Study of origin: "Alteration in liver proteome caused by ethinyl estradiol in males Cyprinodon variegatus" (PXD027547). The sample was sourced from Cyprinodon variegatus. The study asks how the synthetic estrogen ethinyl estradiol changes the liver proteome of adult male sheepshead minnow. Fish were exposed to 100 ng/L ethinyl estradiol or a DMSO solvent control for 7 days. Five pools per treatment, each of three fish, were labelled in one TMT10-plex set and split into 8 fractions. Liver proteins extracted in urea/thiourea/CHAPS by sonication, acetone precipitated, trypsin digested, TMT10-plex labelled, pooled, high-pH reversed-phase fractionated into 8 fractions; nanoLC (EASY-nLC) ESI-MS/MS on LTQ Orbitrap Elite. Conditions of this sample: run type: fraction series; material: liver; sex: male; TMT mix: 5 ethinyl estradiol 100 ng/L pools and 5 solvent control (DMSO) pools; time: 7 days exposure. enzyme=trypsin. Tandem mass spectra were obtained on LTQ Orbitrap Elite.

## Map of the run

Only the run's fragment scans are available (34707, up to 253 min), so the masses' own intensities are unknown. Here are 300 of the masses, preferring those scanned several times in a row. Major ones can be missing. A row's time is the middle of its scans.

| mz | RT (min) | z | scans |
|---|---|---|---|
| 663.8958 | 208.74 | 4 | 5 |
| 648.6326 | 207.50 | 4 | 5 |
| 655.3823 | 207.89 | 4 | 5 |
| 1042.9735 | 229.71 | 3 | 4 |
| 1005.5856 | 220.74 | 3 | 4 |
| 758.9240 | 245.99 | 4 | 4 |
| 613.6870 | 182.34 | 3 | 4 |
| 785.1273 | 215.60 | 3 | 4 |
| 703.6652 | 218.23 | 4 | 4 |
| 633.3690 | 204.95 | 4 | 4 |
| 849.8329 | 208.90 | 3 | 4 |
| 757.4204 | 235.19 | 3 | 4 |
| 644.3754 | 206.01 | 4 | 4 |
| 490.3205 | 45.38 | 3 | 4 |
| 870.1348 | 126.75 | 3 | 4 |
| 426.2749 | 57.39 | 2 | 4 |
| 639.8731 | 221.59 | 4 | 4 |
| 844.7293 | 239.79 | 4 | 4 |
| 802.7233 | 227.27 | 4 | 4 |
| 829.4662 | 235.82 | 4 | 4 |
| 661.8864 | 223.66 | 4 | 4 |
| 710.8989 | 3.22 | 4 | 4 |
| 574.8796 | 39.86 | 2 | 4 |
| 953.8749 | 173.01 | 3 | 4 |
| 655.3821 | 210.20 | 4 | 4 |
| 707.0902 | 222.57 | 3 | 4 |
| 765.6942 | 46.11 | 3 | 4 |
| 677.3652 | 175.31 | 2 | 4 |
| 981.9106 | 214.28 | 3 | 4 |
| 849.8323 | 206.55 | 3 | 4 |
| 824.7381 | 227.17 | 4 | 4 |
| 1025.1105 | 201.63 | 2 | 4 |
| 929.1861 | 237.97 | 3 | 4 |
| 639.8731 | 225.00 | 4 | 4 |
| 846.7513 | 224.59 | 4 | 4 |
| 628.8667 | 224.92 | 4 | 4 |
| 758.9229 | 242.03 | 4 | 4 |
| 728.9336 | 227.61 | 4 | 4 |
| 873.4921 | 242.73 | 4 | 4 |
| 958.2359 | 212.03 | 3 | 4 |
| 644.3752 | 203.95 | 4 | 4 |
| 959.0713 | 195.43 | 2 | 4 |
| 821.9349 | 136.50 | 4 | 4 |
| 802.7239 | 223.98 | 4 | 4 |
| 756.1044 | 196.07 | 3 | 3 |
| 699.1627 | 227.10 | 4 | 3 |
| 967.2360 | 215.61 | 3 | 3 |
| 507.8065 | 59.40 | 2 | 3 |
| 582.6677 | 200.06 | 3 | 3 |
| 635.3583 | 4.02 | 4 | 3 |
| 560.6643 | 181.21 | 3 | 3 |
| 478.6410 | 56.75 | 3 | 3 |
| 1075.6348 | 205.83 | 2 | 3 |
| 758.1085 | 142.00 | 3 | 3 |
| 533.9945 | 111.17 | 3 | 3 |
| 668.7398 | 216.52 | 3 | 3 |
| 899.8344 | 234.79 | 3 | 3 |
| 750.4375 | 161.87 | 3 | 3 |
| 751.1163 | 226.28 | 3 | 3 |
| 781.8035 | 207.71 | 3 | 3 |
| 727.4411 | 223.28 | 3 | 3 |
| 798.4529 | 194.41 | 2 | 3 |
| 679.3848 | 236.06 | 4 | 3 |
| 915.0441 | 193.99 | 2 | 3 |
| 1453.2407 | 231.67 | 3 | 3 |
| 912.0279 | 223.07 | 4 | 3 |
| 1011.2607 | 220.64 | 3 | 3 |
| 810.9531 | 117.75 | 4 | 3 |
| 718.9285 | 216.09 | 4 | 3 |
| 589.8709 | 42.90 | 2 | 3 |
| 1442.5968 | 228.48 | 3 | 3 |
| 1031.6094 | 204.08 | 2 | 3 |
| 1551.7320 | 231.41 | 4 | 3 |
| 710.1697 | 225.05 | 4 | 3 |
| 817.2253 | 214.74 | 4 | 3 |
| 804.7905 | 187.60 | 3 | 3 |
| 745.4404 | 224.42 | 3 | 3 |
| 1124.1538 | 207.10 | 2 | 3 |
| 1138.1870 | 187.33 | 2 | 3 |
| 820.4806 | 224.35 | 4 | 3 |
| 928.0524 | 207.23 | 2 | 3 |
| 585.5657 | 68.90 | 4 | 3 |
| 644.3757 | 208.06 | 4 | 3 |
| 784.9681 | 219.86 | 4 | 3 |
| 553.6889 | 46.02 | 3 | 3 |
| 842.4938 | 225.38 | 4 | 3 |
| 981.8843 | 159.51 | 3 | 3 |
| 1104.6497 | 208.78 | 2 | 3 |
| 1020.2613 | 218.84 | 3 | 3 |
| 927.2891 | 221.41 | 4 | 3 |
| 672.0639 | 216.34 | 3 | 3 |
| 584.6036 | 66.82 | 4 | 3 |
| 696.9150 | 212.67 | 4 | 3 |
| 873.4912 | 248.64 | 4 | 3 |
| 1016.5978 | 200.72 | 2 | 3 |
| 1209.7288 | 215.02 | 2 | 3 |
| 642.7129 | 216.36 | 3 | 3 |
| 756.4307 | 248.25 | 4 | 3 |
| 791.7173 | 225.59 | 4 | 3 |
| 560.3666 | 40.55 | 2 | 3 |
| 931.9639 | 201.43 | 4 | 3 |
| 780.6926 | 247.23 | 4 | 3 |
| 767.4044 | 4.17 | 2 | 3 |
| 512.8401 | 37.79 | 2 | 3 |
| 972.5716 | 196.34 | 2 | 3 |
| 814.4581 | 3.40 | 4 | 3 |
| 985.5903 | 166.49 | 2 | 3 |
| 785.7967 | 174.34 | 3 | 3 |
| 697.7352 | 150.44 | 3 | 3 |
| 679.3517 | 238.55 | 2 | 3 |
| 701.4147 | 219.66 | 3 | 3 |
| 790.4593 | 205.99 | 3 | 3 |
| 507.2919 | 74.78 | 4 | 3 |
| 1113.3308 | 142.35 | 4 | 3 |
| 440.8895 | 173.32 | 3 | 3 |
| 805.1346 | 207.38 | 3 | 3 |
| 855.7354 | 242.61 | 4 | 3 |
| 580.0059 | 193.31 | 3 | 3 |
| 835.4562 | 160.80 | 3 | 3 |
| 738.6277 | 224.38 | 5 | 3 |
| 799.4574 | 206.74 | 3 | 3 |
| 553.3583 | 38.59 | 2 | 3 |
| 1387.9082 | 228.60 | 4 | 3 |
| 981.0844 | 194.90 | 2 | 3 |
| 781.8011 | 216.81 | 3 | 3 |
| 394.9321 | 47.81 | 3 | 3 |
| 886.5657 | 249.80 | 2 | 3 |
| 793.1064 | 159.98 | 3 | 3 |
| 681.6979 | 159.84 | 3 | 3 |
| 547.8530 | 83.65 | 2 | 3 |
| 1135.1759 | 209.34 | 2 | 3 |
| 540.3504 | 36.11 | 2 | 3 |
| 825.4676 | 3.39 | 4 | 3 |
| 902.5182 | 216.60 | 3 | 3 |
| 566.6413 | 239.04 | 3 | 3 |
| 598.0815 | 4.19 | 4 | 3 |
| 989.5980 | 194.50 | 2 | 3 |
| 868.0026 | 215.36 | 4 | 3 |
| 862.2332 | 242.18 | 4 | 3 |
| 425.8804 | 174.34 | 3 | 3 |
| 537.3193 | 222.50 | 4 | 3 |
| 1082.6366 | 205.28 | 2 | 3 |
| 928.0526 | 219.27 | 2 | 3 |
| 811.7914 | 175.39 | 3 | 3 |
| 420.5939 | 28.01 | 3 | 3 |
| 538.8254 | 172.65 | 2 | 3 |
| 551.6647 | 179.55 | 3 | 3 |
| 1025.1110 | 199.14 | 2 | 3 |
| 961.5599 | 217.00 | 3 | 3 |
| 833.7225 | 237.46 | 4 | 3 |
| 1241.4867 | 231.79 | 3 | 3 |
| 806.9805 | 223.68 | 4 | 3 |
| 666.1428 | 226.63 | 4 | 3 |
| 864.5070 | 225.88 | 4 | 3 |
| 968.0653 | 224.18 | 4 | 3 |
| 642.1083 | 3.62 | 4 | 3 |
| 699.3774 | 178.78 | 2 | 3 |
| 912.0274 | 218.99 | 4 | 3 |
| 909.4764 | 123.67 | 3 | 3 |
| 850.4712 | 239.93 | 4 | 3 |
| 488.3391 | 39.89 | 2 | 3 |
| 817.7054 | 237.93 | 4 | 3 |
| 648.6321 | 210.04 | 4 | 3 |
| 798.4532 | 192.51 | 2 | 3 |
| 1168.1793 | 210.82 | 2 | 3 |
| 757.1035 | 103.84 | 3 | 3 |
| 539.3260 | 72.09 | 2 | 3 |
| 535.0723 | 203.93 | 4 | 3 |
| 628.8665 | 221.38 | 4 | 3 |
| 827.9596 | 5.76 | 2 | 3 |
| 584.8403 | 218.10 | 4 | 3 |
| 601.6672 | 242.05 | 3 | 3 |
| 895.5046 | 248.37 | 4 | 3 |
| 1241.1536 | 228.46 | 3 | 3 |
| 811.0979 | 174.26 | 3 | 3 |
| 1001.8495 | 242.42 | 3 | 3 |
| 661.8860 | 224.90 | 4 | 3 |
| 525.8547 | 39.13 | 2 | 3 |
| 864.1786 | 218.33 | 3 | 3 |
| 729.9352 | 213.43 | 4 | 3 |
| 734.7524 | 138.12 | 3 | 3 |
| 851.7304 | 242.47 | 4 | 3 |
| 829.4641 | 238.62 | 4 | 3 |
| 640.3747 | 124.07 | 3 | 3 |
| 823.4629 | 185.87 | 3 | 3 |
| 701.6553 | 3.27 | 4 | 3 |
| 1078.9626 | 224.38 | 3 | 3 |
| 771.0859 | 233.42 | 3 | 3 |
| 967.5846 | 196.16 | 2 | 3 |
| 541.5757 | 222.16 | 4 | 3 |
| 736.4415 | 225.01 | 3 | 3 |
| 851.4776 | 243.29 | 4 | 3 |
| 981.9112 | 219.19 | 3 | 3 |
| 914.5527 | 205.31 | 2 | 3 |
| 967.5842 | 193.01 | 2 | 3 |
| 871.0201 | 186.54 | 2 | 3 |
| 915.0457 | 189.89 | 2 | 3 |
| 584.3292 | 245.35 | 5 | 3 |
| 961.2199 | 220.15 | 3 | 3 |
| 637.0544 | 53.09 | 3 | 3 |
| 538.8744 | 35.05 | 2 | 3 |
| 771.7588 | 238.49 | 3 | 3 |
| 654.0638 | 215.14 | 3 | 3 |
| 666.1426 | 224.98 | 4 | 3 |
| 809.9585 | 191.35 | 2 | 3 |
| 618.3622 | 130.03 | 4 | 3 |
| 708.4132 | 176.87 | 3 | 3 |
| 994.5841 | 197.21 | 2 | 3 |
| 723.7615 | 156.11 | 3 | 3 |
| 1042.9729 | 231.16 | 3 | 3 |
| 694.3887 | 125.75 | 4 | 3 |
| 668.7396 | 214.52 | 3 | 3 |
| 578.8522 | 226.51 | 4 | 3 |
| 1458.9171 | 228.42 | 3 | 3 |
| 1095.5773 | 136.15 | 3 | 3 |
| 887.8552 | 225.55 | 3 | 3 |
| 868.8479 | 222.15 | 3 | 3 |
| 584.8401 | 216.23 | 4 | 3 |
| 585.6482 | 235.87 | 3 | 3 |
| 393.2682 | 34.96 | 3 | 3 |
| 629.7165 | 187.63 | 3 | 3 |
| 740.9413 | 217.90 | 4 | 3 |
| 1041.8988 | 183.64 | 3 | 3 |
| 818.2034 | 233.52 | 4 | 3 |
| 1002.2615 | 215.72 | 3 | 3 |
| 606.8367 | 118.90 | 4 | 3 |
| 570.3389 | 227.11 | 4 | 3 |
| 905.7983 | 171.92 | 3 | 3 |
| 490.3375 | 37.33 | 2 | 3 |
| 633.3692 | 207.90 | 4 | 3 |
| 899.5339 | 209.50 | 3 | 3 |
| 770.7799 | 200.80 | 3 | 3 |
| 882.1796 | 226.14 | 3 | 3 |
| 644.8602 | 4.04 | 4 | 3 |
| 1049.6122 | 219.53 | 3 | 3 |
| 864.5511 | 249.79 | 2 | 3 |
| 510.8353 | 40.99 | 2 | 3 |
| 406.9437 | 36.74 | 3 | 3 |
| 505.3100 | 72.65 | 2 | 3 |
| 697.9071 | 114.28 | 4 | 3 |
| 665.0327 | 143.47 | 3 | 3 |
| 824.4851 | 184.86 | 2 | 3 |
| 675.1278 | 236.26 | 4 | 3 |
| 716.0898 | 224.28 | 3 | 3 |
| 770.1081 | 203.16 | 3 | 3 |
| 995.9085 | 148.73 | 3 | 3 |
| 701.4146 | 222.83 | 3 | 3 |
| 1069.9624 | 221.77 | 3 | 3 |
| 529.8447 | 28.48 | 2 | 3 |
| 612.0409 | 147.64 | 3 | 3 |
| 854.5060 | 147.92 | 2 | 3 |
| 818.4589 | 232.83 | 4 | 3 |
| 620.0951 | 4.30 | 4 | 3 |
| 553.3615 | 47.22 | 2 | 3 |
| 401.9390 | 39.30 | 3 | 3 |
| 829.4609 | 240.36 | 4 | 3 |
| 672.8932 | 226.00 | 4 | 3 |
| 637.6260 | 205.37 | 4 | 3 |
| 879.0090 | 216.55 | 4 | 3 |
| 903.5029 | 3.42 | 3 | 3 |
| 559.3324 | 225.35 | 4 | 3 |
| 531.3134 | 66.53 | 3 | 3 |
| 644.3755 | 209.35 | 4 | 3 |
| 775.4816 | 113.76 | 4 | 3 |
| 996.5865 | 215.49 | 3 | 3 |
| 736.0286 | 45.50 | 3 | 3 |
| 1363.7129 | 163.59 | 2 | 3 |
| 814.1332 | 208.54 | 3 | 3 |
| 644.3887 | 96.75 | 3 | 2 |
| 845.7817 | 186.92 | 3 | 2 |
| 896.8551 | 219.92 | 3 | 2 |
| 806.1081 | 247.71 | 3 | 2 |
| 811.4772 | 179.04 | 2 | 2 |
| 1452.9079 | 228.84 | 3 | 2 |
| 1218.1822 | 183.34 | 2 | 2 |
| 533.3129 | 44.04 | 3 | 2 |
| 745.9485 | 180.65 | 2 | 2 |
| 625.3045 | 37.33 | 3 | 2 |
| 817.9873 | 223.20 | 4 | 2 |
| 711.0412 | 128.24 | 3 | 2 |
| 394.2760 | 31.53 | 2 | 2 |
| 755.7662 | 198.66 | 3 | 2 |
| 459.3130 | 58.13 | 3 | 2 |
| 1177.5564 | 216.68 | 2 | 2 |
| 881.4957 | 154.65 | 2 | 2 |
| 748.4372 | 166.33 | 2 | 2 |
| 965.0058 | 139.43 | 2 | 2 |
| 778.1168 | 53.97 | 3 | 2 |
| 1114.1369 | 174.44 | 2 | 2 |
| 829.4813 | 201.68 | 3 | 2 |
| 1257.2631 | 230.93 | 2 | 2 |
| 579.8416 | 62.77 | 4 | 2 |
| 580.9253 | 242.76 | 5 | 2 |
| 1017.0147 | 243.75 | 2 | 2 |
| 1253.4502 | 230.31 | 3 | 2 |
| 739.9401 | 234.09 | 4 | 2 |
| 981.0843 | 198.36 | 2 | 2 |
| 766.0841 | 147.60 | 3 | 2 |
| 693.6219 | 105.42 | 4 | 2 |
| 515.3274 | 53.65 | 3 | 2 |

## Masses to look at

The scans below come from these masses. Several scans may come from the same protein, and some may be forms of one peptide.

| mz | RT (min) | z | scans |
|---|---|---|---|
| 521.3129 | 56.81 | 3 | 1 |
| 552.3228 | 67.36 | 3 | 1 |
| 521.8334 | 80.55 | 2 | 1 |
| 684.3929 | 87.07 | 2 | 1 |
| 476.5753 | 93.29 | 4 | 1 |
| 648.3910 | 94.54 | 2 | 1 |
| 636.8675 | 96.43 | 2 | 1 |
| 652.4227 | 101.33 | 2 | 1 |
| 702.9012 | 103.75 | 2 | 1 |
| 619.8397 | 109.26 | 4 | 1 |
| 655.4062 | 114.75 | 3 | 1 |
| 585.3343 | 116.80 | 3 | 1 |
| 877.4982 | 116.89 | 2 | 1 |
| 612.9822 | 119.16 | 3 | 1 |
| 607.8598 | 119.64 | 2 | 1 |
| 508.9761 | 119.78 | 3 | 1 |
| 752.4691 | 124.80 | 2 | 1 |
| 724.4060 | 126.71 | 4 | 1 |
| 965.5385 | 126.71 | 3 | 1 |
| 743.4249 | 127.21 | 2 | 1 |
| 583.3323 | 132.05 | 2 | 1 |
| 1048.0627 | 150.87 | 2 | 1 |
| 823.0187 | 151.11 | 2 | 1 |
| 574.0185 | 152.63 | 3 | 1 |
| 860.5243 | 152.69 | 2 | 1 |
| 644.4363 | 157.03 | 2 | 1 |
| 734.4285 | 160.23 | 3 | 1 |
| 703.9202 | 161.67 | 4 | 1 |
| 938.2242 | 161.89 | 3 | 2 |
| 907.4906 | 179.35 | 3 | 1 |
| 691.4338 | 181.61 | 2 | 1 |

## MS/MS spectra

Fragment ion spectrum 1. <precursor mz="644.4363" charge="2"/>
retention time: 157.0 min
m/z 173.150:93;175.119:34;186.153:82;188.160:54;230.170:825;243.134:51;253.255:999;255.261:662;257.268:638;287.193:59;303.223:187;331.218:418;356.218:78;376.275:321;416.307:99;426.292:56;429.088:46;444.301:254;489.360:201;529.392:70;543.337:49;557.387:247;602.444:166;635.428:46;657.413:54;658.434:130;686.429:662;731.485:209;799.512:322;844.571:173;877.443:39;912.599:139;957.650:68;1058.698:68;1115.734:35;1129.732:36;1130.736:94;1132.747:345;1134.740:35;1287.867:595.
Marked peaks:
* 376.275 = y1
* 489.360 = y2
* 602.444 = y3
* 731.485 = y4
* 844.571 = y5
* 957.650 = y6
* 331.218 = b1
* 444.301 = b2
* 557.387 = b3
* 686.429 = b4
* 799.512 = b5
* 912.599 = b6
* 426.292 = b2-H2O
* 303.223 = a1
* 416.307 = a2
* 529.392 = a3
* 658.434 = a4
* 635.428 = p-H2O²⁺
* 1287.867 = p
* 243.134 = LQ[+0.9840] internal
* 356.218 = LLQ[+0.9840] internal
* 230.170 = tag ion
Ranked matches:
* [+229.1629]-TLLQ[+0.9840]LLK[+229.1629] 98%

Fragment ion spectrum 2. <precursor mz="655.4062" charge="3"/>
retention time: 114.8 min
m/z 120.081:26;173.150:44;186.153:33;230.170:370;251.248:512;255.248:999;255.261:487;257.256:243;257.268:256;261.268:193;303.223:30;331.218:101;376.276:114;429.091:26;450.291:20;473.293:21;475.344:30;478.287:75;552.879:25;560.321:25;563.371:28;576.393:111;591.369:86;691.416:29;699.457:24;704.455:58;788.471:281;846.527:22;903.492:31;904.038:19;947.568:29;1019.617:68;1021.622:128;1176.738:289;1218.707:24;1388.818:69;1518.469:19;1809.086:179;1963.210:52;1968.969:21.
Marked peaks:
* 376.276 = y1
* 475.344 = y2
* 576.393 = y3
* 691.416 = y4
* 788.471 = y5
* 903.492 = y6
* 331.218 = b1
* 478.287 = b2
* 591.369 = b3
* 704.455 = b4
* 1176.738 = b6
* 1388.818 = b8
* 303.223 = a1
* 450.291 = a2
* 563.371 = a3
* 699.457 = LLK[+229.1629]D internal
* 120.081 = F immonium
* 230.170 = tag ion
Ranked matches:
* [+229.1629]-TFLLK[+229.1629]DPDTVK[+229.1629] 99%

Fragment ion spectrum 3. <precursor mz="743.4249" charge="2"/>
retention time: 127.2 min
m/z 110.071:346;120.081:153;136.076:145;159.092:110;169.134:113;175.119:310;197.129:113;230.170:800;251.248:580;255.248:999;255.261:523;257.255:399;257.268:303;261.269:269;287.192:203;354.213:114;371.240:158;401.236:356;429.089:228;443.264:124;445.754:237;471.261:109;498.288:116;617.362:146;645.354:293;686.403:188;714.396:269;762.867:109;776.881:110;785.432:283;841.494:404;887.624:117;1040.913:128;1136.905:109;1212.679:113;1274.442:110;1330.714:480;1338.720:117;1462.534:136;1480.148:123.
Marked peaks:
* 175.119 = y1
* 371.240 = y3
* 841.494 = y7
* 287.192 = b1
* 401.236 = b2
* 498.288 = b3
* 645.354 = b4
* 354.213 = y3-NH3
* 617.362 = a4
* 471.261 = PPLY internal
* 120.081 = F immonium
* 136.076 = Y immonium
* 230.170 = tag ion
Ranked matches:
* [+229.1629]-GNPFPPLYPVR 99%

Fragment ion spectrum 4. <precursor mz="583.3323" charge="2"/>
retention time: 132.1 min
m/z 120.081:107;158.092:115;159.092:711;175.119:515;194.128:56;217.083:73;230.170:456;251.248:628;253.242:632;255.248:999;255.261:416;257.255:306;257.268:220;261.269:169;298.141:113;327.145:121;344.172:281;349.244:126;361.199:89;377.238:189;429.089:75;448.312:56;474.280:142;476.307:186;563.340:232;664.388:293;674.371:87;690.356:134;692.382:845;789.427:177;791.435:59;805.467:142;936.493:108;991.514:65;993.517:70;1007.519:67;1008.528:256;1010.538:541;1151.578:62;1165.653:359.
Marked peaks:
* 175.119 = y1
* 361.199 = y2
* 474.280 = y3
* 690.356 = y5
* 789.427 = y6
* 377.238 = b1
* 476.307 = b2
* 563.340 = b3
* 692.382 = b4
* 805.467 = b5
* 158.092 = y1-NH3
* 344.172 = y2-NH3
* 674.371 = b4-H2O
* 349.244 = a1
* 448.312 = a2
* 664.388 = a4
* 1165.653 = p
* 217.083 = SE internal
* 120.081 = F immonium
* 159.092 = W immonium
* 230.170 = tag ion
Ranked matches:
* [+229.1629]-FVSELWR 99%

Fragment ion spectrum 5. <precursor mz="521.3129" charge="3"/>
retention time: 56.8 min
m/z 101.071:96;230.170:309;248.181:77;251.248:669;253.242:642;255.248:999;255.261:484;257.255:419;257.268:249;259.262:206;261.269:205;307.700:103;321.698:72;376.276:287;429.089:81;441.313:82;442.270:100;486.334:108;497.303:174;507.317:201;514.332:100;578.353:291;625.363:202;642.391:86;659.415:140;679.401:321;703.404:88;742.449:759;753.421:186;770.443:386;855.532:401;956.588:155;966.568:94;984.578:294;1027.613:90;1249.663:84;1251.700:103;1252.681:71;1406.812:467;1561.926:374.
Marked peaks:
* 376.276 = y1
* 507.317 = y2
* 578.353 = y3
* 679.401 = y4
* 514.332 = b2
* 642.391 = b3
* 321.698 = b3²⁺
* 770.443 = b4
* 442.270 = b5²⁺
* 984.578 = b6
* 497.303 = b2-NH3
* 625.363 = b3-NH3
* 753.421 = b4-NH3
* 966.568 = b6-H2O
* 486.334 = a2
* 742.449 = a4
* 956.588 = a6
* 1561.926 = p
* 101.071 = Q immonium
* 230.170 = tag ion
Ranked matches:
* [+229.1629]-RQQQLTAMK[+229.1629] 99%

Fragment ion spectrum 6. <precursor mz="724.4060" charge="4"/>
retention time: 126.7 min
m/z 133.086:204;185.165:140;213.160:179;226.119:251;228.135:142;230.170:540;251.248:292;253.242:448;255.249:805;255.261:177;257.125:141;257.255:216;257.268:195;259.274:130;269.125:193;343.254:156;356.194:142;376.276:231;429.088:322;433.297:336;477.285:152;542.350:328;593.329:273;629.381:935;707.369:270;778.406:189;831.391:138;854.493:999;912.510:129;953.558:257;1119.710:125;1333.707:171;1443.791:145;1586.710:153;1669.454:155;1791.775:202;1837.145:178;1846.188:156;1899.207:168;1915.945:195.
Marked peaks:
* 376.276 = y1
* 433.297 = y2
* 593.329 = y3
* 707.369 = y4
* 778.406 = y5
* 343.254 = b1
* 542.350 = b3
* 629.381 = b4
* 854.493 = b6
* 953.558 = b7
* 269.125 = PGN internal
* 356.194 = QVQ internal
* 230.170 = tag ion
Ranked matches:
* [+229.1629]-LAQSPQVQQVLVVPGNAGTANC[+57.0215]GK[+229.1629] 90%

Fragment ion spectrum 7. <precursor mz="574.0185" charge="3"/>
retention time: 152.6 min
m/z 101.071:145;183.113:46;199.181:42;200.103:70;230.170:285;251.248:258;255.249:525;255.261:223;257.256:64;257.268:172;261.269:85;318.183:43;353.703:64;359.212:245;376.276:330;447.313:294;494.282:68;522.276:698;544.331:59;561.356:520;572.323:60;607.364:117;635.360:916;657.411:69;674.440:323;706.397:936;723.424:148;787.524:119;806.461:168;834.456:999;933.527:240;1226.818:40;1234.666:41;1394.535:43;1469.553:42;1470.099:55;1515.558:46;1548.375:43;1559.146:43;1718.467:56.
Marked peaks:
* 376.276 = y1
* 447.313 = y2
* 561.356 = y3
* 674.440 = y4
* 787.524 = y5
* 359.212 = b1
* 522.276 = b2
* 635.360 = b3
* 706.397 = b4
* 834.456 = b5
* 933.527 = b6
* 544.331 = y3-NH3
* 657.411 = y4-NH3
* 494.282 = a2
* 607.364 = a3
* 806.461 = a5
* 200.103 = AQ internal
* 101.071 = Q immonium
* 230.170 = tag ion
Ranked matches:
* [+229.1629]-EYIAQVLLNAK[+229.1629] 99%

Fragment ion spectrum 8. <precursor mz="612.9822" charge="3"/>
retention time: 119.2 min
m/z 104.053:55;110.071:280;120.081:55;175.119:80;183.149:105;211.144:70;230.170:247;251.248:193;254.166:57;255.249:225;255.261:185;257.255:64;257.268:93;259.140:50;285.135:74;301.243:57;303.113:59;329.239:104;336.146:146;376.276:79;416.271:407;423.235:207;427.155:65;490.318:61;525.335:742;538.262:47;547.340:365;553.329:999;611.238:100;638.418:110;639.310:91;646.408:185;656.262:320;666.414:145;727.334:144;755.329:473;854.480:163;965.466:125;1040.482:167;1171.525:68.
Marked peaks:
* 175.119 = y1
* 423.235 = y3
* 538.262 = y4
* 639.310 = y5
* 1040.482 = y9
* 1171.525 = y10
* 329.239 = b1
* 416.271 = b2
* 553.329 = b3
* 666.414 = b4
* 854.480 = b6
* 259.140 = y2-NH3
* 301.243 = a1
* 525.335 = a3
* 638.418 = a4
* 303.113 = GMN internal
* 104.053 = M immonium
* 110.071 = H immonium
* 120.081 = F immonium
* 230.170 = tag ion
Ranked matches:
* [+229.1629]-VSHLMGMNVTDFTR 99%

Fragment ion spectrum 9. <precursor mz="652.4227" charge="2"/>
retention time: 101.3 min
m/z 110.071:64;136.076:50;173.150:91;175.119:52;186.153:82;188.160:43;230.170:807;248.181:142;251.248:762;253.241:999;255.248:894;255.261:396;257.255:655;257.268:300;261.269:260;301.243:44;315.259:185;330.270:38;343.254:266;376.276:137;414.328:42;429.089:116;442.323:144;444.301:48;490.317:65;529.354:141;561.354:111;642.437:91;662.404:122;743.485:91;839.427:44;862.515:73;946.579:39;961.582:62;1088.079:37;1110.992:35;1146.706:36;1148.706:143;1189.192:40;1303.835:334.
Marked peaks:
* 376.276 = y1
* 490.317 = y2
* 561.354 = y3
* 662.404 = y4
* 862.515 = y6
* 961.582 = y7
* 343.254 = b1
* 442.323 = b2
* 529.354 = b3
* 642.437 = b4
* 743.485 = b5
* 315.259 = a1
* 414.328 = a2
* 1303.835 = p
* 230.170 = tag ion
Ranked matches:
* [+229.1629]-LVSITANK[+229.1629] 99%

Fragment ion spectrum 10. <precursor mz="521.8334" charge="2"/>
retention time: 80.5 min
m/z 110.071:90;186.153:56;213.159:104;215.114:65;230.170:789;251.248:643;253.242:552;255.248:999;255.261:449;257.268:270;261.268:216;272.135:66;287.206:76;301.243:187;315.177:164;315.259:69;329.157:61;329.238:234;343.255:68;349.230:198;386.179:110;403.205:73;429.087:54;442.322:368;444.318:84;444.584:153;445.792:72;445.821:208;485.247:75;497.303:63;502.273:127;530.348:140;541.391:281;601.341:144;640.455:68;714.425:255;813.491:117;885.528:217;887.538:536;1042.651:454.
Marked peaks:
* 403.205 = y5
* 502.273 = y6
* 601.341 = y7
* 714.425 = y8
* 329.238 = b1
* 442.322 = b2
* 541.391 = b3
* 640.455 = b4
* 215.114 = y2-NH3
* 272.135 = y3-NH3
* 329.157 = y4-NH3
* 386.179 = y5-NH3
* 485.247 = y6-NH3
* 301.243 = a1
* 1042.651 = p
* 230.170 = tag ion
Ranked matches:
* [+229.1629]-VLVVGGGGR 99%

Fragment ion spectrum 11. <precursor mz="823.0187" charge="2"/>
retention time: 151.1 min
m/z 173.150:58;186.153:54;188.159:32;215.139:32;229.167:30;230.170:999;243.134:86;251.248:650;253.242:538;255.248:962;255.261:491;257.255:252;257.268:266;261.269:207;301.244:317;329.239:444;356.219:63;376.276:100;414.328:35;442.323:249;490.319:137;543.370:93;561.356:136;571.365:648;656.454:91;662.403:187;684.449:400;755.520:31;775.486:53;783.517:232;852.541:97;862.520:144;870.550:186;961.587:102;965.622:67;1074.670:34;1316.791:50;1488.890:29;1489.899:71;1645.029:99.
Compared with scan 9, this peptide measures about 341.19 Da heavier. Recurring here: that scan's y1, y2, y3, y4, y6 and y7. Shifted by that mass: scan 9's b1 to 684.449 (b4 here), b2 to 783.517 (b5 here), b3 to 870.550 (b6 here).
Marked peaks:
* 376.276 = y1
* 490.319 = y2
* 561.356 = y3
* 662.403 = y4
* 775.486 = y5
* 862.520 = y6
* 961.587 = y7
* 1074.670 = y8
* 1316.791 = y10
* 329.239 = b1
* 442.323 = b2
* 571.365 = b3
* 684.449 = b4
* 783.517 = b5
* 870.550 = b6
* 852.541 = b6-H2O
* 965.622 = b7-H2O
* 301.244 = a1
* 414.328 = a2
* 543.370 = a3
* 656.454 = a4
* 755.520 = a5
* 1645.029 = p
* 215.139 = IT internal
* 243.134 = LE internal
* 356.219 = LEL internal
* 230.170 = tag ion
Ranked matches:
* [+229.1629]-VLELVSITANK[+229.1629] 99%

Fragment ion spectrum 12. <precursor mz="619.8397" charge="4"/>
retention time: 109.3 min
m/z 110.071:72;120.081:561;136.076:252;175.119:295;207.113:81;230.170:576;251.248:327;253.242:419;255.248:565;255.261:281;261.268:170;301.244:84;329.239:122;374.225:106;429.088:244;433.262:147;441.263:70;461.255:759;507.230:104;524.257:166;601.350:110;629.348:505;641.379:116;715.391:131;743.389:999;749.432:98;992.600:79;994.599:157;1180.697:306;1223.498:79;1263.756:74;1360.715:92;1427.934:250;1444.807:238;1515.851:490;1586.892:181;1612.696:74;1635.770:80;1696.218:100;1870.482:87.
Marked peaks:
* 175.119 = y1
* 524.257 = y4
* 441.263 = y5²⁺
* 994.599 = y6
* 1180.697 = y8
* 641.379 = y9²⁺
* 1444.807 = y10
* 1515.851 = y11
* 1586.892 = y12
* 374.225 = b2
* 461.255 = b3
* 629.348 = b5
* 743.389 = b6
* 507.230 = y4-NH3
* 749.432 = y11-H2O²⁺
* 433.262 = a3
* 601.350 = a5
* 715.391 = a6
* 110.071 = H immonium
* 120.081 = F immonium
* 136.076 = Y immonium
* 230.170 = tag ion
Ranked matches:
* [+229.1629]-SGSPANFAAYTSVLK[+229.1629]PHDR 99%

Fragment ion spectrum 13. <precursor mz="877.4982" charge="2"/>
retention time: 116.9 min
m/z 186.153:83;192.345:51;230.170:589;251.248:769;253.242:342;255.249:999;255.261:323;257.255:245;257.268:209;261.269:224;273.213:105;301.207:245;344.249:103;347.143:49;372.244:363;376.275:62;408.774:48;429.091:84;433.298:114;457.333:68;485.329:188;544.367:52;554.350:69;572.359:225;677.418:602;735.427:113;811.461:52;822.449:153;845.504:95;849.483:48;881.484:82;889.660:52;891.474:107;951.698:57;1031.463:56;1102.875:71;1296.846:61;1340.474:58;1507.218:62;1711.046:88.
Marked peaks:
* 376.275 = y1
* 433.298 = y2
* 677.418 = y4
* 845.504 = y6
* 301.207 = b1
* 372.244 = b2
* 485.329 = b3
* 572.359 = b4
* 735.427 = b5
* 822.449 = b6
* 554.350 = b4-H2O
* 891.474 = b7-H2O
* 273.213 = a1
* 344.249 = a2
* 457.333 = a3
* 544.367 = a4
* 230.170 = tag ion
Ranked matches:
* [+229.1629]-AALSYSSPAPFGK[+229.1629] 99%

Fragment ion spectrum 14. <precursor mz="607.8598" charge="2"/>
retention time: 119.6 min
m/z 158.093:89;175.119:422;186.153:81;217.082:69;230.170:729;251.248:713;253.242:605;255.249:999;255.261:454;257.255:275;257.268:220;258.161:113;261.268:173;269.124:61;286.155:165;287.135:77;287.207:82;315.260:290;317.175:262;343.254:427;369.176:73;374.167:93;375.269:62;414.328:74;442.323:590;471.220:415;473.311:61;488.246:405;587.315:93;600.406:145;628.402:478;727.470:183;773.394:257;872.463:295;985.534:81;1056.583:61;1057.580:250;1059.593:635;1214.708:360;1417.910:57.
Marked peaks:
* 175.119 = y1
* 488.246 = y4
* 587.315 = y5
* 773.394 = y6
* 872.463 = y7
* 343.254 = b1
* 442.323 = b2
* 628.402 = b3
* 727.470 = b4
* 158.093 = y1-NH3
* 287.135 = y2-NH3
* 374.167 = y3-NH3
* 471.220 = y4-NH3
* 315.260 = a1
* 414.328 = a2
* 600.406 = a3
* 1214.708 = p
* 217.082 = SE internal
* 258.161 = VW-CO internal
* 286.155 = VW internal
* 230.170 = tag ion
Ranked matches:
* [+229.1629]-LVWVPSER 99%

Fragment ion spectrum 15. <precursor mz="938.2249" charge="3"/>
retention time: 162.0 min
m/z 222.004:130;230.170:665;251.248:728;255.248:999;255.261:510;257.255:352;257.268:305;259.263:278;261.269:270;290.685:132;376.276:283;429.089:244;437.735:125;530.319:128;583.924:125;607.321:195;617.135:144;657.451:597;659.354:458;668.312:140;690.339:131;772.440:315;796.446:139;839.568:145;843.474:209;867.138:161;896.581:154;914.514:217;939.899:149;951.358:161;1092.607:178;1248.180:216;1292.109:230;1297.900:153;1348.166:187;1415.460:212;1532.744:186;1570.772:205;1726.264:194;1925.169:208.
Marked peaks:
* 376.276 = y1
* 657.451 = y4
* 659.354 = b5
* 772.440 = b6
* 843.474 = b7
* 914.514 = b8
* 230.170 = tag ion
Ranked matches:
* [+229.1629]-ASGVDIAAGNQLVEMIK[+229.1629]PLAK[+229.1629] 90%

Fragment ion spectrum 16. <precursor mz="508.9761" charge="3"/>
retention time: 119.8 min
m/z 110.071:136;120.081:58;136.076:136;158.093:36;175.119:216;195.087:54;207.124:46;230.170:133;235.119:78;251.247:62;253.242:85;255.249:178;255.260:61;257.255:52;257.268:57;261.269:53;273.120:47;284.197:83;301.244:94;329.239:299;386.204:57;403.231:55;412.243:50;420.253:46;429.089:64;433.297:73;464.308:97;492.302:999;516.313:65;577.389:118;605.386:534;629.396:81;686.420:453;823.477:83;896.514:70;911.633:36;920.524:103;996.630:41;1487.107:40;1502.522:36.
Marked peaks:
* 175.119 = y1
* 403.231 = y3
* 516.313 = y4
* 629.396 = y5
* 686.420 = y6
* 823.477 = y7
* 412.243 = y7²⁺
* 920.524 = y8
* 329.239 = b1
* 492.302 = b2
* 605.386 = b3
* 420.253 = b5²⁺
* 896.514 = b6
* 158.093 = y1-NH3
* 273.120 = y2-NH3
* 386.204 = y3-NH3
* 301.244 = a1
* 464.308 = a2
* 577.389 = a3
* 195.087 = HG internal
* 207.124 = PH-CO internal
* 235.119 = PH internal
* 284.197 = GLI internal
* 110.071 = H immonium
* 136.076 = Y immonium
* 230.170 = tag ion
Ranked matches:
* [+229.1629]-VYIPHGLILDR 99%

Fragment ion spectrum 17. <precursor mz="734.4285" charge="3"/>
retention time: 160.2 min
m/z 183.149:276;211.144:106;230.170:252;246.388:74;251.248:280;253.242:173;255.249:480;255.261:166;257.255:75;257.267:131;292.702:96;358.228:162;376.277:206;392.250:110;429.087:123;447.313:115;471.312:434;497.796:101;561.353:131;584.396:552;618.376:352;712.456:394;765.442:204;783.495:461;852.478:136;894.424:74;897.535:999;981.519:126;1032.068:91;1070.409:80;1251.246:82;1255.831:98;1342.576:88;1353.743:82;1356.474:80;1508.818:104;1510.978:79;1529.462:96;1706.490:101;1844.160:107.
Marked peaks:
* 376.277 = y1
* 447.313 = y2
* 561.353 = y3
* 618.376 = y4
* 765.442 = y5
* 852.478 = y6
* 981.519 = y7
* 358.228 = b1
* 471.312 = b2
* 584.396 = b3
* 712.456 = b4
* 783.495 = b5
* 897.535 = b6
* 183.149 = PI-CO internal
* 211.144 = PI internal
* 230.170 = tag ion
Ranked matches:
* [+229.1629]-QLLQANPILESFGNAK[+229.1629] 99%

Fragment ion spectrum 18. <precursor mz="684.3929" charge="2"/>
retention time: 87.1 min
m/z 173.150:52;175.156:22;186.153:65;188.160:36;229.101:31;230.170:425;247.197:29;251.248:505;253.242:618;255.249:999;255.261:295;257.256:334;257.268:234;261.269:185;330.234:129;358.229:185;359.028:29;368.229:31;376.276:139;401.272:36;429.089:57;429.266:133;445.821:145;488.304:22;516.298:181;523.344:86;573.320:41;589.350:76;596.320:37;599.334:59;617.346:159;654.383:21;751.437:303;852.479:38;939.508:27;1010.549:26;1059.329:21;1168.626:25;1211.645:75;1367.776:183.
Marked peaks:
* 376.276 = y1
* 523.344 = y2
* 654.383 = y3
* 751.437 = y4
* 852.479 = y5
* 939.508 = y6
* 1010.549 = y7
* 358.229 = b1
* 429.266 = b2
* 516.298 = b3
* 617.346 = b4
* 599.334 = b4-H2O
* 330.234 = a1
* 401.272 = a2
* 488.304 = a3
* 589.350 = a4
* 1367.776 = p
* 230.170 = tag ion
Ranked matches:
* [+229.1629]-QASTPMFK[+229.1629] 99%

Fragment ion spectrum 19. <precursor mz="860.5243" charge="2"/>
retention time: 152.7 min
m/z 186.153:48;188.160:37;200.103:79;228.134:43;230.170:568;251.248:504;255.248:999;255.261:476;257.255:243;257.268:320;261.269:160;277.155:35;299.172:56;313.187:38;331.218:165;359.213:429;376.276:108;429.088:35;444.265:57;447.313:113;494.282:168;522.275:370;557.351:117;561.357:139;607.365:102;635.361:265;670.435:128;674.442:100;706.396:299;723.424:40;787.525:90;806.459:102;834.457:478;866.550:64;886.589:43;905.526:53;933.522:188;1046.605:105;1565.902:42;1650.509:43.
The same neutral mass as scan 7, at another charge and at about the same time. Recurring here: scan 7's b4, b5, b6, y1, y2, y3, y4 and y5.
Marked peaks:
* 376.276 = y1
* 447.313 = y2
* 561.357 = y3
* 674.442 = y4
* 787.525 = y5
* 886.589 = y6
* 359.213 = b1
* 522.275 = b2
* 635.361 = b3
* 706.396 = b4
* 834.457 = b5
* 933.522 = b6
* 1046.605 = b7
* 331.218 = a1
* 494.282 = a2
* 607.365 = a3
* 806.459 = a5
* 905.526 = a6
* 200.103 = AQ internal
* 228.134 = QV internal
* 277.155 = YI internal
* 299.172 = AQV internal
* 313.187 = IAQ internal
* 230.170 = tag ion
Ranked matches:
* [+229.1629]-EYIAQVLLNAK[+229.1629] 99%

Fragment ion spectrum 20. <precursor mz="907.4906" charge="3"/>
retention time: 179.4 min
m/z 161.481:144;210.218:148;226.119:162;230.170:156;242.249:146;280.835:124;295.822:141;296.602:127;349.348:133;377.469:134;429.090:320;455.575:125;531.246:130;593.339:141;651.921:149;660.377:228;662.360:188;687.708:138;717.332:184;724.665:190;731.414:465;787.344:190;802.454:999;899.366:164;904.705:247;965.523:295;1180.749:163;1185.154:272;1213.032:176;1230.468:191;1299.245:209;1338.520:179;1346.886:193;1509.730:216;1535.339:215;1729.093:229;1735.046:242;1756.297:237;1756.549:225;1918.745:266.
Marked peaks:
* 662.360 = y6
* 965.523 = y9
* 660.377 = b4
* 731.414 = b5
* 802.454 = b6
* 226.119 = PGA internal
* 230.170 = tag ion
Ranked matches:
* [+229.1629]-STLEAALQAANQGVATVGFPGAVYR 60%
* anything else 40%

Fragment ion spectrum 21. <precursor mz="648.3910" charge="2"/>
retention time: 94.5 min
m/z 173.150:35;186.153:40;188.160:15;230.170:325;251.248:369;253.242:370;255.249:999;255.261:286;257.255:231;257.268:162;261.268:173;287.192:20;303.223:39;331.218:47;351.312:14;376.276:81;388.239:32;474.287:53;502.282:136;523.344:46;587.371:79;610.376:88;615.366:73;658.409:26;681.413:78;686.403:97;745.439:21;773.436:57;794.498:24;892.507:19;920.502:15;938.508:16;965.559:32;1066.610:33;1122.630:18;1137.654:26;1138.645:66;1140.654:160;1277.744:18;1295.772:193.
Marked peaks:
* 376.276 = y1
* 523.344 = y2
* 610.376 = y3
* 681.413 = y4
* 794.498 = y5
* 965.559 = y7
* 331.218 = b1
* 388.239 = b2
* 502.282 = b3
* 615.366 = b4
* 686.403 = b5
* 773.436 = b6
* 920.502 = b7
* 303.223 = a1
* 474.287 = a3
* 587.371 = a4
* 658.409 = a5
* 745.439 = a6
* 892.507 = a7
* 1295.772 = p
* 230.170 = tag ion
Ranked matches:
* [+229.1629]-TGNLASFK[+229.1629] 99%

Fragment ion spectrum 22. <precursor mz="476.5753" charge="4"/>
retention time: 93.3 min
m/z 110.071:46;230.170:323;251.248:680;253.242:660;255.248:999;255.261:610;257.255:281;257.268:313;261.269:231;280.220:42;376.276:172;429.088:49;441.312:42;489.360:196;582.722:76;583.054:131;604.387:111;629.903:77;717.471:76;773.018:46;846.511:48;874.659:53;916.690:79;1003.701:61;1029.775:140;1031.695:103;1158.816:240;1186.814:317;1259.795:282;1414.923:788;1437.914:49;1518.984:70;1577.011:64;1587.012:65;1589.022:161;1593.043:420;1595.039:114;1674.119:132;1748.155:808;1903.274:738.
Marked peaks:
* 376.276 = y1
* 489.360 = y2
* 604.387 = y3
* 717.471 = y4
* 846.511 = y5
* 1186.814 = b4
* 1414.923 = b6
* 916.690 = a2
* 1029.775 = a3
* 1158.816 = a4
* 1903.274 = p
* 230.170 = tag ion
Ranked matches:
* [+229.1629]-K[+229.1629]K[+229.1629]LELDLK[+229.1629] 95%

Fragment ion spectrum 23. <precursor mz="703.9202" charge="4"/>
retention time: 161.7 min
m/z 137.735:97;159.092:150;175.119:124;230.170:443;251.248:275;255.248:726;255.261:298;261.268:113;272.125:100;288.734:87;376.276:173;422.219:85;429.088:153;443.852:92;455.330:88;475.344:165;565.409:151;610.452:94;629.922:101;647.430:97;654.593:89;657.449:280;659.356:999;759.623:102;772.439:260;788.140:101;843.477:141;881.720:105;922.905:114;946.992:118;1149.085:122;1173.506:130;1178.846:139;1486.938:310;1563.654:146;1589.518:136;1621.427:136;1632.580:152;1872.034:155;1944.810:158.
Same neutral mass as scan 15, in a different charge state and at about the same time. Recurring here: that scan's b5, b6, b7, y1 and y4.
Marked peaks:
* 376.276 = y1
* 657.449 = y4
* 629.922 = y7²⁺
* 1486.938 = y9
* 659.356 = b5
* 772.439 = b6
* 843.477 = b7
* 272.125 = GVD internal
* 230.170 = tag ion
Ranked matches:
* [+229.1629]-ASGVDIAAGNQLVEMIK[+229.1629]PLAK[+229.1629] 90%

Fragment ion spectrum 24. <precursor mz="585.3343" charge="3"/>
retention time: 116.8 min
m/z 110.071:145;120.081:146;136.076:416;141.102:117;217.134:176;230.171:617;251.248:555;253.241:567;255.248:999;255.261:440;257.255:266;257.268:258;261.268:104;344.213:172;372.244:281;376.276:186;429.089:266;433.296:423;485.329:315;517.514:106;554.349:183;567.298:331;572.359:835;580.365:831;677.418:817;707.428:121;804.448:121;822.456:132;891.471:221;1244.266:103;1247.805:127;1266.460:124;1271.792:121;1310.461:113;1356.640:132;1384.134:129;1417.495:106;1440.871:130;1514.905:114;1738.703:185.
Same neutral mass as scan 13, in a different charge state and at about the same time. The peaks in common include that scan's b2, b3, b4, b6, y1, y2 and y4.
Marked peaks:
* 376.276 = y1
* 433.296 = y2
* 580.365 = y3
* 677.418 = y4
* 372.244 = b2
* 485.329 = b3
* 572.359 = b4
* 822.456 = b6
* 554.349 = b4-H2O
* 804.448 = b6-H2O
* 891.471 = b7-H2O
* 120.081 = F immonium
* 136.076 = Y immonium
* 230.171 = tag ion
Ranked matches:
* [+229.1629]-AALSYSSPAPFGK[+229.1629] 99%

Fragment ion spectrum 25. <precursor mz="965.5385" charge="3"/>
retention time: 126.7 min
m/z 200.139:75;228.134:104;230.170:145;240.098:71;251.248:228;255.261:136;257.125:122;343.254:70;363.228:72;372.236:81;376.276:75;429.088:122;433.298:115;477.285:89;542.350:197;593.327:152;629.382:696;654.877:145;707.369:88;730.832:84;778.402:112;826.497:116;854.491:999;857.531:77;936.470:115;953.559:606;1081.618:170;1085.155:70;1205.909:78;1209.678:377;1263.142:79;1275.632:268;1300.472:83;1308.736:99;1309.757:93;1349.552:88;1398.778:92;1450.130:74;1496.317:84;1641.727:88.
The same neutral mass as scan 6, at another charge and at about the same time. Recurring here: scan 6's b4, b6, b7, y1, y2, y3, y4 and y5.
Marked peaks:
* 376.276 = y1
* 433.298 = y2
* 593.327 = y3
* 707.369 = y4
* 778.402 = y5
* 936.470 = y7
* 1275.632 = y11
* 343.254 = b1
* 542.350 = b3
* 629.382 = b4
* 854.491 = b6
* 953.559 = b7
* 1081.618 = b8
* 1209.678 = b9
* 1308.736 = b10
* 826.497 = a6
* 200.139 = QV-CO internal
* 228.134 = QV internal
* 257.125 = QQ internal
* 230.170 = tag ion
Ranked matches:
* [+229.1629]-LAQSPQVQQVLVVPGNAGTANC[+57.0215]GK[+229.1629] 99%

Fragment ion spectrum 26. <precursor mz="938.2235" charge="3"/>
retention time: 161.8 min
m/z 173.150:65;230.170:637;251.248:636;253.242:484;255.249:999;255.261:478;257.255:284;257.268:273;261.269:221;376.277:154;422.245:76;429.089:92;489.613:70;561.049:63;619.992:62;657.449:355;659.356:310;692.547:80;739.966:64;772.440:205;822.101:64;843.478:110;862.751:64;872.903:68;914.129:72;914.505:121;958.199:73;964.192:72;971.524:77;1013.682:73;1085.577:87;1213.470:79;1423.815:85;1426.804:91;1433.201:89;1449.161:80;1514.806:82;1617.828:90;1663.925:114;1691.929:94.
Same neutral mass as scan 23, at another charge and at about the same time. The peaks in common include that scan's b5, b6, b7, y1 and y4.
Marked peaks:
* 376.277 = y1
* 657.449 = y4
* 659.356 = b5
* 772.440 = b6
* 843.478 = b7
* 914.505 = b8
* 1085.577 = b10
* 230.170 = tag ion
Ranked matches:
* [+229.1629]-ASGVDIAAGNQLVEMIK[+229.1629]PLAK[+229.1629] 90%

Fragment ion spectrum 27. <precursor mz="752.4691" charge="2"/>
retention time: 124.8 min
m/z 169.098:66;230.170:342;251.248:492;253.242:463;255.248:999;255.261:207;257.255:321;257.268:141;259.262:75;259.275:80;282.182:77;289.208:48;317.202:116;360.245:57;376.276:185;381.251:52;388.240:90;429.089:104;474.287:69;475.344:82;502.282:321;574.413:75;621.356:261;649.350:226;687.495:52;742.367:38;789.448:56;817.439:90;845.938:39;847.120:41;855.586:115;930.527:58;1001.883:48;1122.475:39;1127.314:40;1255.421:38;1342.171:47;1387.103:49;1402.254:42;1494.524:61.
Marked peaks:
* 376.276 = y1
* 475.344 = y2
* 574.413 = y3
* 687.495 = y4
* 855.586 = y6
* 317.202 = b1
* 388.240 = b2
* 502.282 = b3
* 649.350 = b4
* 817.439 = b6
* 930.527 = b7
* 289.208 = a1
* 360.245 = a2
* 474.287 = a3
* 621.356 = a4
* 789.448 = a6
* 282.182 = PAL internal
* 381.251 = PALV internal
* 230.170 = tag ion
Ranked matches:
* [+229.1629]-SANFPALVVK[+229.1629] 99%

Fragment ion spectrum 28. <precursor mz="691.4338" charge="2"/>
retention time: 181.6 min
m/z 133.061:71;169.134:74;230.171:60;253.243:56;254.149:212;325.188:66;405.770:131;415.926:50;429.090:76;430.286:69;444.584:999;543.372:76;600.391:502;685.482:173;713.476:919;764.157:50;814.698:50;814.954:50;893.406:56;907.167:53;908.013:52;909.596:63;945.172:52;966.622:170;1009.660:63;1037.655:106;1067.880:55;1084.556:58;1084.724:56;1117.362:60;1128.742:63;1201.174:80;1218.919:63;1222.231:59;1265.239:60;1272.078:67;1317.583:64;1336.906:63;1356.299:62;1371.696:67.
Marked peaks:
* 133.061 = y1
* 430.286 = b2
* 543.372 = b3
* 600.391 = b4
* 713.476 = b5
* 909.596 = b7
* 966.622 = b8
* 1037.655 = b9
* 685.482 = a5
* 1009.660 = a9
* 254.149 = PVG internal
* 325.188 = PVGA internal
* 230.171 = tag ion
Ranked matches:
* [+229.1629]-ISLGLPVGAVIN 99%

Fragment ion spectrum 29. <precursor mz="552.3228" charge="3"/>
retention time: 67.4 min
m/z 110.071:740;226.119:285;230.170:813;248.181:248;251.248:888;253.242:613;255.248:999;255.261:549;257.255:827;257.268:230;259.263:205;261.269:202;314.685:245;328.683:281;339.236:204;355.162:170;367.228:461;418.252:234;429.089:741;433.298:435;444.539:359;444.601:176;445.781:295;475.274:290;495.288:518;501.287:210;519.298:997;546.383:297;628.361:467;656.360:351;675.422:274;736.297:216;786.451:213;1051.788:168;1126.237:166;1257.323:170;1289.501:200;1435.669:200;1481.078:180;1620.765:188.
Marked peaks:
* 433.298 = y2
* 546.383 = y3
* 675.422 = y4
* 418.252 = b2
* 519.298 = b3
* 656.360 = b4
* 328.683 = b4²⁺
* 786.451 = y5-NH3
* 501.287 = b3-H2O
* 628.361 = a4
* 355.162 = PQE internal
* 110.071 = H immonium
* 230.170 = tag ion
Ranked matches:
* [+229.1629]-STTHVPQELGK[+229.1629] 99%

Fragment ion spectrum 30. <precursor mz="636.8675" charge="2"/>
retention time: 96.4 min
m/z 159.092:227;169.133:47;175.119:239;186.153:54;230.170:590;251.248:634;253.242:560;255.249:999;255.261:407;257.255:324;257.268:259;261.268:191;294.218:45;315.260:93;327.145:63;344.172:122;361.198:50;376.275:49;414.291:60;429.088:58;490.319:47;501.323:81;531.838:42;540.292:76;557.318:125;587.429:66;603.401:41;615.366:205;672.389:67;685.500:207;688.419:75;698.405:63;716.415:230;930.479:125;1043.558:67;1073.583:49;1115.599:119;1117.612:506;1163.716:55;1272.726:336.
Marked peaks:
* 175.119 = y1
* 361.198 = y2
* 557.318 = y4
* 930.479 = y8
* 414.291 = b2
* 501.323 = b3
* 615.366 = b4
* 716.415 = b5
* 344.172 = y2-NH3
* 540.292 = y4-NH3
* 698.405 = b5-H2O
* 315.260 = a1
* 688.419 = a5
* 1272.726 = p
* 159.092 = W immonium
* 230.170 = tag ion
Ranked matches:
* [+229.1629]-LASNTPVWR 99%

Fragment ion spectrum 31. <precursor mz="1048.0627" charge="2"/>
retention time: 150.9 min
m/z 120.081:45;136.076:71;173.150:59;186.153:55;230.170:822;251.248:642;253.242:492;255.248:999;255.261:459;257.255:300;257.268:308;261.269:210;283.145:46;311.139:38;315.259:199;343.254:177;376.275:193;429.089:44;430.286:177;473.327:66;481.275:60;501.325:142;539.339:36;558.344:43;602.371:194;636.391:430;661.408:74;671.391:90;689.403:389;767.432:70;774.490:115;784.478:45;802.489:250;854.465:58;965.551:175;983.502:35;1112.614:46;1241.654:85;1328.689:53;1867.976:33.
Marked peaks:
* 376.275 = y1
* 539.339 = y2
* 636.391 = y3
* 767.432 = y4
* 854.465 = y5
* 983.502 = y6
* 343.254 = b1
* 430.286 = b2
* 501.325 = b3
* 602.371 = b4
* 689.403 = b5
* 802.489 = b6
* 965.551 = b7
* 1112.614 = b8
* 1241.654 = b9
* 1328.689 = b10
* 671.391 = b5-H2O
* 784.478 = b6-H2O
* 315.259 = a1
* 473.327 = a3
* 661.408 = a5
* 774.490 = a6
* 120.081 = F immonium
* 136.076 = Y immonium
* 230.170 = tag ion
Ranked matches:
* [+229.1629]-ISATSIYFESMPYK[+229.1629] 99%

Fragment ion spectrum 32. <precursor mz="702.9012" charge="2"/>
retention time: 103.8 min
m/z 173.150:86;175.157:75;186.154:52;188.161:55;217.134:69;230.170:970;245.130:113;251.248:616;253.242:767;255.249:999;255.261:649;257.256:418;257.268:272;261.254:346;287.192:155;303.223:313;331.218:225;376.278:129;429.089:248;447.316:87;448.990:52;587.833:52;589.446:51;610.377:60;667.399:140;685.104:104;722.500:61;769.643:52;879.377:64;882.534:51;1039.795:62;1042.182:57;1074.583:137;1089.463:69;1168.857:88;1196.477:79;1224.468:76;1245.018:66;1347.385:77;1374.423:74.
Marked peaks:
* 376.278 = y1
* 447.316 = y2
* 610.377 = y3
* 667.399 = y4
* 1074.583 = y7
* 331.218 = b1
* 303.223 = a1
* 230.170 = tag ion
Ranked matches:
* [+229.1629]-TPFYGYAK[+229.1629] 85%
* anything else 15%

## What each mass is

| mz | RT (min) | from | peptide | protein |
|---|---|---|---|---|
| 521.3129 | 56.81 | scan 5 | [+229.1629]-RQQQLTAMK[+229.1629] | Myosin-9 (A0A3Q2DV74) |
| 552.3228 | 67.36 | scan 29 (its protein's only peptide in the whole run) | [+229.1629]-STTHVPQELGK[+229.1629] | CAAX prenyl protease (A0A3Q2GQ54) (rests on one peptide) |
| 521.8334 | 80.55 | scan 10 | [+229.1629]-VLVVGGGGR | Phosphoribosylglycinamide formyltransferase (A0A3Q2D3C4) |
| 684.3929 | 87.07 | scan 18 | [+229.1629]-QASTPMFK[+229.1629] | Serine hydroxymethyltransferase (A0A3Q2C8F6) |
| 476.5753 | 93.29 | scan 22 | [+229.1629]-K[+229.1629]K[+229.1629]LELDLK[+229.1629] | Myosin-9 (A0A3Q2DV74) |
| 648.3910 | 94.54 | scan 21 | [+229.1629]-TGNLASFK[+229.1629] | Serine hydroxymethyltransferase (A0A3Q2C8F6) |
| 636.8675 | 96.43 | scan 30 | [+229.1629]-LASNTPVWR | Phosphoribosylglycinamide formyltransferase (A0A3Q2D3C4) |
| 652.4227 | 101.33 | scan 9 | [+229.1629]-LVSITANK[+229.1629] | Serine hydroxymethyltransferase (A0A3Q2C8F6) |
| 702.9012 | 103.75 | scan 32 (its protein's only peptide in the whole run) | [+229.1629]-TPFYGYAK[+229.1629] | long-chain-fatty-acid--CoA ligase (A0A3Q2CV21) (rests on one peptide) |
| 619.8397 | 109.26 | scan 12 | [+229.1629]-SGSPANFAAYTSVLK[+229.1629]PHDR | Serine hydroxymethyltransferase (A0A3Q2C8F6) |
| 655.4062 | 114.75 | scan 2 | [+229.1629]-TFLLK[+229.1629]DPDTVK[+229.1629] | Serine hydroxymethyltransferase (A0A3Q2C8F6) |
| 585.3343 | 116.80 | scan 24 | [+229.1629]-AALSYSSPAPFGK[+229.1629] | Phosphoribosylglycinamide formyltransferase (A0A3Q2D3C4) |
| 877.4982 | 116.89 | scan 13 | [+229.1629]-AALSYSSPAPFGK[+229.1629] | Phosphoribosylglycinamide formyltransferase (A0A3Q2D3C4) |
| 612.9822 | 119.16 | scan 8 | [+229.1629]-VSHLMGMNVTDFTR | Myosin-9 (A0A3Q2DV74) |
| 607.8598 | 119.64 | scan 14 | [+229.1629]-LVWVPSER | Myosin-9 (A0A3Q2DV74) |
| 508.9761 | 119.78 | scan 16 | [+229.1629]-VYIPHGLILDR | Hypoxanthine phosphoribosyltransferase (A0A3Q2G286) |
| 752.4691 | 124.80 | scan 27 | [+229.1629]-SANFPALVVK[+229.1629] | Phosphoribosylglycinamide formyltransferase (A0A3Q2D3C4) |
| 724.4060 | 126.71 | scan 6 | [+229.1629]-LAQSPQVQQVLVVPGNAGTANC[+57.0215]GK[+229.1629] | Phosphoribosylglycinamide formyltransferase (A0A3Q2D3C4) |
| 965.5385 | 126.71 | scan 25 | [+229.1629]-LAQSPQVQQVLVVPGNAGTANC[+57.0215]GK[+229.1629] | Phosphoribosylglycinamide formyltransferase (A0A3Q2D3C4) |
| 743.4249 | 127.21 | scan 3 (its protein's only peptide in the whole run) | [+229.1629]-GNPFPPLYPVR | Large ribosomal subunit protein bL17m (A0A3Q2D2E8) (rests on one peptide) |
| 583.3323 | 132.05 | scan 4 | [+229.1629]-FVSELWR | Myosin-9 (A0A3Q2DV74) |
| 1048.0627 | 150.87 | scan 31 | [+229.1629]-ISATSIYFESMPYK[+229.1629] | Serine hydroxymethyltransferase (A0A3Q2C8F6) |
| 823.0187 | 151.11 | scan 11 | [+229.1629]-VLELVSITANK[+229.1629] | Serine hydroxymethyltransferase (A0A3Q2C8F6) |
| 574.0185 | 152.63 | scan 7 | [+229.1629]-EYIAQVLLNAK[+229.1629] | Serine hydroxymethyltransferase (A0A3Q2C8F6) |
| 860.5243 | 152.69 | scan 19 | [+229.1629]-EYIAQVLLNAK[+229.1629] | Serine hydroxymethyltransferase (A0A3Q2C8F6) |
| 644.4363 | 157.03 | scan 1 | [+229.1629]-TLLQ[+0.9840]LLK[+229.1629] | Hypoxanthine phosphoribosyltransferase (A0A3Q2G286) |
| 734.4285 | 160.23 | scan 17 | [+229.1629]-QLLQANPILESFGNAK[+229.1629] | a variant or close relative of Myosin-9 (A0A3Q2DV74) |
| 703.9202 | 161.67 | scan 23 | [+229.1629]-ASGVDIAAGNQLVEMIK[+229.1629]PLAK[+229.1629] | Phosphoribosylglycinamide formyltransferase (A0A3Q2D3C4) |
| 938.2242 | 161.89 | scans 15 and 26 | [+229.1629]-ASGVDIAAGNQLVEMIK[+229.1629]PLAK[+229.1629] | Phosphoribosylglycinamide formyltransferase (A0A3Q2D3C4) |
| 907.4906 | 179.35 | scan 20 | [+229.1629]-STLEAALQAANQGVATVGFPGAVYR (uncertain) | Phosphoribosylglycinamide formyltransferase (A0A3Q2D3C4), if the peptide is right |
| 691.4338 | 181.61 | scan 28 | [+229.1629]-ISLGLPVGAVIN | Large ribosomal subunit protein uL14 (A0A3Q2FKB4) |

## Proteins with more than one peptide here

- Scans 1 and 16: 2 peptides of Hypoxanthine phosphoribosyltransferase (A0A3Q2G286). These scans cover residues 35-45 and 145-151 of its 218 residues.
- Scans 2, 7, 9, 11, 12, 18, 19, 21 and 31: 8 peptides of Serine hydroxymethyltransferase (A0A3Q2C8F6). These scans cover residues 170-188, 211-224, 368-386, 426-436 and 489-507 of its 531 residues.
- Scans 4, 5, 8, 14, 17 and 22: 6 peptides of Myosin-9 (A0A3Q2DV74) or of its close relatives.
- Scans 6, 10, 13, 15, 23, 24, 25, 26, 27 and 30: 6 peptides of Phosphoribosylglycinamide formyltransferase (A0A3Q2D3C4). These scans cover residues 5-13, 21-44, 139-148, 321-329, 438-458 and 633-645 of its 898 residues. Scan 20 may belong here too.